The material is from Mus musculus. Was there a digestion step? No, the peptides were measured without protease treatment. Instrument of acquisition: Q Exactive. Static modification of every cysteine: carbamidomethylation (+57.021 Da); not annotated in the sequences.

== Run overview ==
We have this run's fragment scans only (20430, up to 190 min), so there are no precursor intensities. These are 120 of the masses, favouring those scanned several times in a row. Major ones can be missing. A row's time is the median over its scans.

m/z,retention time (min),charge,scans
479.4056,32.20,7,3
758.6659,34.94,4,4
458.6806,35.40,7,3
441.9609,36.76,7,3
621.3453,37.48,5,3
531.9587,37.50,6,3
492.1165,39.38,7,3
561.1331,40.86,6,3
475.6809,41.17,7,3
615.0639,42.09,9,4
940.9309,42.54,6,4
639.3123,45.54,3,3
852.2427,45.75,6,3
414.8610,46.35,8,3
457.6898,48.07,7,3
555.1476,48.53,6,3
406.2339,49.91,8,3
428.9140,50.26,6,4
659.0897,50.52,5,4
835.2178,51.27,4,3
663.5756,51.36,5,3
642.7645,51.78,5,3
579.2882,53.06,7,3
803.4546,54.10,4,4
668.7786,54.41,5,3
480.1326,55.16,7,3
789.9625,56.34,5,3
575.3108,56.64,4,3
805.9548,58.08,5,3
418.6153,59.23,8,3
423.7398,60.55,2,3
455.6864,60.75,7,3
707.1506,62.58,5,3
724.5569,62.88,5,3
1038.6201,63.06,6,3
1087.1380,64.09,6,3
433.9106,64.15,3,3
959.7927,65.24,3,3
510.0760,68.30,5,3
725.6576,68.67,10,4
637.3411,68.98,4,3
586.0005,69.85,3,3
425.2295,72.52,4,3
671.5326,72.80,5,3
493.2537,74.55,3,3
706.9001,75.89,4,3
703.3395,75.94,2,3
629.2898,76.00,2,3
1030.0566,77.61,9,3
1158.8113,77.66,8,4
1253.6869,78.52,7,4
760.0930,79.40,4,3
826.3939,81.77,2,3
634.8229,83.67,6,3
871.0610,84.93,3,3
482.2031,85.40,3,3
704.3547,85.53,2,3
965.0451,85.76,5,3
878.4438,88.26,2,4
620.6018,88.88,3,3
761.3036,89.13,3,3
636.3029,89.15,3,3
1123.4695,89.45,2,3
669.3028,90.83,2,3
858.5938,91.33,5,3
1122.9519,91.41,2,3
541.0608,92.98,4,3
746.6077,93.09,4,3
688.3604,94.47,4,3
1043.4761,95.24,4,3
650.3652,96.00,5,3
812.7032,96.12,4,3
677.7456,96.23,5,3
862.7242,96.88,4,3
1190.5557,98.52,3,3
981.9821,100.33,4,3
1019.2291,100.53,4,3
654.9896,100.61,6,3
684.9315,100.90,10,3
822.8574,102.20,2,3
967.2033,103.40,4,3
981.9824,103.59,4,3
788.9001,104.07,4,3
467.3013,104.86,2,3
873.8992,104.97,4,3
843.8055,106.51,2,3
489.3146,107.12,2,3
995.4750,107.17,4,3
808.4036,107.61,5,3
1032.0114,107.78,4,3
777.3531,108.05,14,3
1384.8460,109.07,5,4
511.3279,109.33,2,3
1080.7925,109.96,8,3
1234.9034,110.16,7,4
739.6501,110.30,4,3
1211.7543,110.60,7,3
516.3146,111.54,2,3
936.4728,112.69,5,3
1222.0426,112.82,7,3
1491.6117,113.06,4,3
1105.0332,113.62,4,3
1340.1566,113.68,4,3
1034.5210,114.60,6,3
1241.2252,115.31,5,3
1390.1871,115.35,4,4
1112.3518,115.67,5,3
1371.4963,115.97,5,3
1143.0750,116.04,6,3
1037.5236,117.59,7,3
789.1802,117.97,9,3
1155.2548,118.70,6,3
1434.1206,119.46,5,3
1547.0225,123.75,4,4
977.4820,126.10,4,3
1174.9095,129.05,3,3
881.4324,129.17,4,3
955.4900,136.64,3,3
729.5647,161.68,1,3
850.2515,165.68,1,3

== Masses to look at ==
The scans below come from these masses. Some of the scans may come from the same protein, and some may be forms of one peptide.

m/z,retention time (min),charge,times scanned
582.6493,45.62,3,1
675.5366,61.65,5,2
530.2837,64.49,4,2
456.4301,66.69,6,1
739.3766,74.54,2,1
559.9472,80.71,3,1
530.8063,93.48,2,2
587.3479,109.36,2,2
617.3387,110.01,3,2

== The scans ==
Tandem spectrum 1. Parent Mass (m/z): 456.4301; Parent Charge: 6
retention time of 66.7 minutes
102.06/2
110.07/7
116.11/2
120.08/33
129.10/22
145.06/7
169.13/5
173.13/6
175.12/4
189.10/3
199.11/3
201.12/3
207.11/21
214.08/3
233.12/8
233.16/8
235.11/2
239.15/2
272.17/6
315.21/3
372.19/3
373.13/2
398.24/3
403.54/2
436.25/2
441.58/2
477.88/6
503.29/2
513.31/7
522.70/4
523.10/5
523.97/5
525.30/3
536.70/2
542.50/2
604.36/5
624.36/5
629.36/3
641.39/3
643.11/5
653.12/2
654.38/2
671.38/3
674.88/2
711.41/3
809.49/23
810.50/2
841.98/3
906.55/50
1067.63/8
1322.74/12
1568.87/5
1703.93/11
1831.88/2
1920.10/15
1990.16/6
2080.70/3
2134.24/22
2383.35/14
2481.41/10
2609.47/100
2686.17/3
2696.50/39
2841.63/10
Ion assignments: 175.12 y1 +R, 604.36 y9(2+), 1322.74 y10 +D, 441.58 y10(3+), 711.41 y11(2+) +V, 1568.87 y12 +F, 2134.24 y17, 1067.63 y17(2+), 372.19 b3 +NKE, 1920.10 y15-18, 102.06 Imm-E, 120.08 Imm-F
Best candidate: NKELDPVQKLFVDKIREYKSKR
P(correct): 90%

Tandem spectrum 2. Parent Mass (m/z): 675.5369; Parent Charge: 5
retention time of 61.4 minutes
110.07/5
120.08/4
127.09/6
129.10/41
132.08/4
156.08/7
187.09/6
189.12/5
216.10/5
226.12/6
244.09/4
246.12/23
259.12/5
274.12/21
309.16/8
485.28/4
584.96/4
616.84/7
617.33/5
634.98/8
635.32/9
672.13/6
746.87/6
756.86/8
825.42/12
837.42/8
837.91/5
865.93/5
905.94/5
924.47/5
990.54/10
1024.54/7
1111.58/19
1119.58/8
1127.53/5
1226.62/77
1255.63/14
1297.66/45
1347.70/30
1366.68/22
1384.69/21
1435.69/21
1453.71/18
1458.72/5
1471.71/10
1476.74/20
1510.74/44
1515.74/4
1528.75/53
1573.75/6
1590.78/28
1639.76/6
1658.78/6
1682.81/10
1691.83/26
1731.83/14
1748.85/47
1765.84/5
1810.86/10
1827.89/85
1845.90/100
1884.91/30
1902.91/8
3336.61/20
Ion assignments: none
Best candidate: no reliable match

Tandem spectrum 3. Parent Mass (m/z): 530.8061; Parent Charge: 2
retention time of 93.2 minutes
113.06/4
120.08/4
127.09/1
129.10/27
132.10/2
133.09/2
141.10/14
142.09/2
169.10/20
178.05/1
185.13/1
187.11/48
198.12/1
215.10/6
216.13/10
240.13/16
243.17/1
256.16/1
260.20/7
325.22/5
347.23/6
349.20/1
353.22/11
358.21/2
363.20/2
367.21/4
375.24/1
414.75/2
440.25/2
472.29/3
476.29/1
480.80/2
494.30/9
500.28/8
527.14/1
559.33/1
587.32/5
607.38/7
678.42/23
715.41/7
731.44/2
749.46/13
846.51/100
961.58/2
Ion assignments: 132.10 y1 +L, 260.20 y2 +K, 347.23 y3 +S, 494.30 y4 +F, 607.38 y5 +L, 678.42 y6 +A, 749.46 y7 +A, 846.51 y8 +P, 215.10 b2 +DV, 243.17 y2-17, 476.29 y4-18, 731.44 y7-18, 414.75 y8-18(2+), 187.11 a2, 141.10 PA-28 internal, 169.10 PA internal, 185.13 AL internal, 198.12 SK-18 internal, 216.13 SK internal, 240.13 PAA internal, 256.16 AAL internal, 353.22 PAAL internal, 363.20 FSK internal, 500.28 PAALF internal, 587.32 PAALFS internal, 120.08 Imm-F
Best candidate: DVPAALFSKL
P(correct): 99%

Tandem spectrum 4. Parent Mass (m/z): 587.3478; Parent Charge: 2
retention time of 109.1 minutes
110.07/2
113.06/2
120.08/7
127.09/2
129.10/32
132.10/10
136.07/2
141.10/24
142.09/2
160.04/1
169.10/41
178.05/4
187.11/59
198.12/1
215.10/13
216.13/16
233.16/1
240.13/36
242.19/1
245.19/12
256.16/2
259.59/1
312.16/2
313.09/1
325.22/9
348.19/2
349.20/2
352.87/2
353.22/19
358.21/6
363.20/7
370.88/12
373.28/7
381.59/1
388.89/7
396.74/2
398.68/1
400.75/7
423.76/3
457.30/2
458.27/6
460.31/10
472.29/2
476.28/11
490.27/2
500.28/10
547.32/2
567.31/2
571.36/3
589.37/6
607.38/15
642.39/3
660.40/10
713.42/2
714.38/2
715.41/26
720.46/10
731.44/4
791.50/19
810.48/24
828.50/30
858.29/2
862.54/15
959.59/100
Against scan 3, this peptide measures about 113.08 Da heavier. Shared peaks include scan 3's b2 and y1. Moved by the same mass: scan 3's y2 to 373.28 (y3 here), y3 to 460.31 (y4 here), y4 to 607.38 (y5 here), y5 to 720.46 (y6 here), y6 to 791.50 (y7 here).
Ion assignments: 132.10 y1 +L, 245.19 y2 +L, 373.28 y3 +K, 460.31 y4 +S, 607.38 y5 +F, 720.46 y6 +L, 791.50 y7 +A, 862.54 y8 +A, 959.59 y9 +P, 215.10 b2 +DV, 312.16 b3 +P, 567.31 b6 +AAL, 714.38 b7 +F, 589.37 y5-18, 187.11 a2, 141.10 PA-28 internal, 169.10 PA internal, 198.12 SK-18 internal, 216.13 SK internal, 240.13 PAA internal, 242.19 KL internal, 256.16 AAL internal, 348.19 LFS internal, 353.22 PAAL internal, 363.20 FSK internal, 476.28 LFSK internal, 500.28 PAALF internal, 120.08 Imm-F
Best candidate: DVPAALFSKLL
P(correct): 99%

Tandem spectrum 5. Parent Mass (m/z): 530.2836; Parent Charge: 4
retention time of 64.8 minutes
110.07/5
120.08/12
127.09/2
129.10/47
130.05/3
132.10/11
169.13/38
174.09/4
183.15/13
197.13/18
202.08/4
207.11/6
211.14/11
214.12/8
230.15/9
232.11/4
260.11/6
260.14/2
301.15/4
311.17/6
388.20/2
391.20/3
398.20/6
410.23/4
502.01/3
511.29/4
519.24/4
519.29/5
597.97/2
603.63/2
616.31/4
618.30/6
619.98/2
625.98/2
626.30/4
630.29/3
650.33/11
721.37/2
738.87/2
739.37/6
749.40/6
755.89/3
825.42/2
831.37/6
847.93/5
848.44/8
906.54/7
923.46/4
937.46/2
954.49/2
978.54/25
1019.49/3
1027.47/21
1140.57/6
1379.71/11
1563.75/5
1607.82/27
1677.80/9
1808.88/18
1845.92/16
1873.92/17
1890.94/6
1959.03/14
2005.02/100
Ion assignments: 132.10 y1 +L, 391.20 y3 +CV, 519.29 y4 +K, 650.33 y5 +M, 749.40 y6 +V, 978.54 y8 +TK, 1379.71 y12, 755.89 y13(2+) +M, 1607.82 y14 +P, 847.93 y15(2+) +S, 1808.88 y16 +N, 603.63 y16(3+), 954.49 y17(2+) +V, 2005.02 y18 +P, 502.01 y18(4+), 211.14 b2 +LP, 511.29 b5 +VNS, 739.37 b7 +PM, 1140.57 b11, 1677.80 y15-17, 1890.94 y17-17, 721.37 b7-18, 183.15 a2, 169.13 PV-28 internal, 174.09 NS-28 internal, 197.13 PV internal, 202.08 NS internal, 214.12 VN internal, 230.15 TK internal, 232.11 CV-28 internal, 260.11 CV internal, 260.14 MK internal, 301.15 VNS internal, 388.20 KCV internal, 398.20 PVNS internal, 519.24 VMKC internal
Best candidate: LPVNSPMTKGDTKVMKCVL
P(correct): 99%

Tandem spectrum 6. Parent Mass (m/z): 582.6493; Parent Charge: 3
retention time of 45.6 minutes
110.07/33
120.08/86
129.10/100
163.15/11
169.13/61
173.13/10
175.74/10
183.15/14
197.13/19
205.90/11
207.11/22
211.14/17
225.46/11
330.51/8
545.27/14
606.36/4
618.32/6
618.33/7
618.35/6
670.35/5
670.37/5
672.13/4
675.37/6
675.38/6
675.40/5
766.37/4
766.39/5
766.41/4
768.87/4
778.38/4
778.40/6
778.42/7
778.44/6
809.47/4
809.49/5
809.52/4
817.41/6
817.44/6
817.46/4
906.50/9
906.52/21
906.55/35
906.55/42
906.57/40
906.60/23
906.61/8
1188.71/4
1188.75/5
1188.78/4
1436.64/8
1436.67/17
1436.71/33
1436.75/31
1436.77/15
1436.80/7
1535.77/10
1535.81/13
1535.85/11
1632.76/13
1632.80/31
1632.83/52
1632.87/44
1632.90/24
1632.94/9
Compared with scan 5, the neutral mass is about 372.18 Da lighter. Shared peaks include that scan's b2. Moved by the same mass: scan 5's y8 to 606.36 (y5 here), y16 to 1436.71 (y13 here), y18 to 1632.83 (y15 here).
Ion assignments: 606.36 y5, 778.42 y7 +GD, 906.50 y8 +K, 618.33 y11(2+) +PMT, 1436.71 y13 +NS, 1535.81 y14 +V, 1632.83 y15 +P, 211.14 b2 +LP, 129.10 y1-18, 183.15 a2
Best candidate: LPVNSPMTKGDTKVMK
P(correct): 90%

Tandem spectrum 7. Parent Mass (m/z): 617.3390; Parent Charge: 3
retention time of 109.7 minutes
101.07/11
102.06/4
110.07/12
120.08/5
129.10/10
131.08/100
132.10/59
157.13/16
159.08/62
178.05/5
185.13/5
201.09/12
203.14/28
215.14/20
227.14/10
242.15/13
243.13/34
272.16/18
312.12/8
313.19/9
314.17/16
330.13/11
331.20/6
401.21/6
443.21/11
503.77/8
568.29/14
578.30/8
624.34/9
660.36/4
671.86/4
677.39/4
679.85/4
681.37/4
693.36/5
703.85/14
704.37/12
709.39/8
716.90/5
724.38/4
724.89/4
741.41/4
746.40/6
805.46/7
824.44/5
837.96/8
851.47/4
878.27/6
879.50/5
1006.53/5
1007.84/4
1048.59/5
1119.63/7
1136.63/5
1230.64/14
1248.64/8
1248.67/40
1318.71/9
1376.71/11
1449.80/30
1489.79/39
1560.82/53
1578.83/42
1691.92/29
Ion assignments: 132.10 y1 +L, 203.14 y2 +A, 331.20 y3 +Q, 709.39 y6 +HQL, 879.50 y8 +VA, 1136.63 y10 +EK, 1449.80 y13 +AEL, 1578.83 y14 +E, 1691.92 y15 +I, 159.08 b2 +SA, 272.16 b3 +I, 401.21 b4 +E, 703.85 b13(2+), 824.44 b15(2+) +LQ, 185.13 y2-18, 313.19 y3-18, 314.17 y3-17, 1119.63 y10-17, 681.37 y12-17(2+), 716.90 y13-17(2+), 1560.82 y14-18, 837.96 y15-17(2+), 131.08 a2, 201.09 EA internal, 215.14 IE-28 internal, 242.15 QL internal, 243.13 IE internal, 312.12 EAE-18 internal, 330.13 EAE internal, 443.21 IEAE internal, 101.07 Imm-Q, 102.06 Imm-E, 110.07 Imm-H
Best candidate: SAIEAELEKVAHQLQAL
P(correct): 99%

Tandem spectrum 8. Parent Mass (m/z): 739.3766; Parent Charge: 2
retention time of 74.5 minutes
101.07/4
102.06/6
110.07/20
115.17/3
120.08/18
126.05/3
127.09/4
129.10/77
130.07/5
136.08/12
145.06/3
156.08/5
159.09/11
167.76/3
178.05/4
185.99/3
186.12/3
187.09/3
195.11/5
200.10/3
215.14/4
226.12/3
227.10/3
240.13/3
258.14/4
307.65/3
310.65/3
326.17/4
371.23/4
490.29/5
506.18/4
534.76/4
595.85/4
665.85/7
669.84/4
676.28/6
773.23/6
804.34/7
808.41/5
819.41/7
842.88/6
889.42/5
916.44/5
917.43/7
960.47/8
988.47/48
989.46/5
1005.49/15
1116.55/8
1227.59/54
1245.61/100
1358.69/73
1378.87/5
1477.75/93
Ion assignments: 490.29 y4, 676.28 b5, 804.34 b6 +Q, 917.43 b7 +L, 988.47 b8 +A, 1116.55 b9 +K, 1245.61 b10 +E, 1358.69 b11 +L, 102.06 y1-18, 215.14 y2-18, 1227.59 b10-18, 960.47 a8, 1477.75 p, 240.13 KE-18 internal, 258.14 KE internal, 371.23 KEL internal, 101.07 Imm-Q, 159.09 Imm-W
Best candidate: WSRMDQLAKELT
P(correct): 99%

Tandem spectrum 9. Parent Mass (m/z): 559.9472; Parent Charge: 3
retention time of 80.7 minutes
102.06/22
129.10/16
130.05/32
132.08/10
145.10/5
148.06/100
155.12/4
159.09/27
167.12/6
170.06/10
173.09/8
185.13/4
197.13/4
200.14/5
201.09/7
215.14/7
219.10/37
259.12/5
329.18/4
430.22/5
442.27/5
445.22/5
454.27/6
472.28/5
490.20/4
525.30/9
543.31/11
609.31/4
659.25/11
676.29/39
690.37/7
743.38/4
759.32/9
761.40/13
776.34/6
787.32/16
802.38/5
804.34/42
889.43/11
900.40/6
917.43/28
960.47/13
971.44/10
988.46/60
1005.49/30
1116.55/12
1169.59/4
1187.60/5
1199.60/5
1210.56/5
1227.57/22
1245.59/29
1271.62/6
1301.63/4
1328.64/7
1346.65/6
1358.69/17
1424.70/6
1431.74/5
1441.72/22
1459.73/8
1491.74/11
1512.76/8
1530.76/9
Against scan 8, this peptide measures about 200.08 Da heavier. The peaks in common include scan 8's b5, b6, b7, b8, b9, b10 and b11. Shifted by that mass: that scan's y4 to 690.37 (y6 here).
Ion assignments: 148.06 y1 +E, 219.10 y2 +A, 690.37 y6, 761.40 y7 +A, 1491.74 y13, 430.22 b3 +WSR, 676.29 b5 +MD, 804.34 b6 +Q, 917.43 b7 +L, 988.46 b8 +A, 1116.55 b9 +K, 1245.59 b10 +E, 1358.69 b11 +L, 1459.73 b12 +T, 1530.76 b13 +A, 130.05 y1-18, 201.09 y2-18, 659.25 b5-17, 787.32 b6-17, 900.40 b7-17, 971.44 b8-17, 1441.72 b12-18, 1512.76 b13-18, 776.34 a6, 889.43 a7, 960.47 a8, 1431.74 a12, 145.10 TA-28 internal, 173.09 TA internal, 185.13 LA internal, 197.13 LT-18 internal, 200.14 AK internal, 215.14 LT internal, 329.18 AKE internal, 442.27 LAKE internal, 472.28 KELT internal, 490.20 SRMD internal, 102.06 Imm-E, 159.09 Imm-W
Best candidate: WSRMDQLAKELTAE
P(correct): 99%

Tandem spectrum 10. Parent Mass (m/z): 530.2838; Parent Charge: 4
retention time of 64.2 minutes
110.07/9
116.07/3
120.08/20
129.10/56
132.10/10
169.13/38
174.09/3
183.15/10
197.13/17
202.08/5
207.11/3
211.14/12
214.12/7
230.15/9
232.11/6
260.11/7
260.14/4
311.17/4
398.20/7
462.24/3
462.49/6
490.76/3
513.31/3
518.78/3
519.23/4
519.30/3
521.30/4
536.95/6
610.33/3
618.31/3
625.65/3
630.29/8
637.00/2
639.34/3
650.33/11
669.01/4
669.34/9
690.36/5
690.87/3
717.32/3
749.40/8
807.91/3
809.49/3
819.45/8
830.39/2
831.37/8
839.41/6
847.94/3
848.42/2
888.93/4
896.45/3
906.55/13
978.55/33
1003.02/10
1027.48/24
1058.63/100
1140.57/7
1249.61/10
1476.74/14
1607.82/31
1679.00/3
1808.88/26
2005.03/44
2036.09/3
The same precursor as scan 5. Shared peaks include scan 5's y4, y5, y6, y8, y14, y15(2+), y16 and y18.
Ion assignments: 132.10 y1 +L, 519.30 y4 +KCV, 650.33 y5 +M, 749.40 y6 +V, 978.55 y8 +TK, 690.36 y12(2+), 1607.82 y14 +PM, 847.94 y15(2+) +S, 1808.88 y16 +N, 2005.03 y18 +PV, 1003.02 y18(2+), 669.01 y18(3+), 211.14 b2 +LP, 1140.57 b11, 839.41 y15-17(2+), 896.45 y16-17(2+), 183.15 a2, 311.17 PVN internal, 398.20 PVNS internal, 630.29 PMTKGD internal
Best candidate: LPVNSPMTKGDTKVMKCVL
P(correct): 99%

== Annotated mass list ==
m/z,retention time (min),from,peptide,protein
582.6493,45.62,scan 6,LPVNSPMTKGDTKVMK,Chga
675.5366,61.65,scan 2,unknown,-
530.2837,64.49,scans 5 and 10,LPVNSPMTKGDTKVMKCVL,Chga
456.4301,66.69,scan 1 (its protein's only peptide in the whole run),NKELDPVQKLFVDKIREYKSKR,Atp5pf (rests on one peptide)
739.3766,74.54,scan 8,WSRMDQLAKELT,Chga
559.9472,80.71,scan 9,WSRMDQLAKELTAE,Chga
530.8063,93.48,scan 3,DVPAALFSKL,Pyy
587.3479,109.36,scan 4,DVPAALFSKLL,Pyy
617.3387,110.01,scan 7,SAIEAELEKVAHQLQAL,Chga

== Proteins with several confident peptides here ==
- Scans 3 and 4: 2 peptides of Peptide YY (Pyy, Q9EPS2). These scans cover residues 68-78 of its 98 residues.
- Scans 5, 6, 7, 8, 9 and 10: 5 peptides of Chromogranin-A (Chga, P26339). These scans cover residues 19-37, 358-371 and 444-460 of its 463 residues.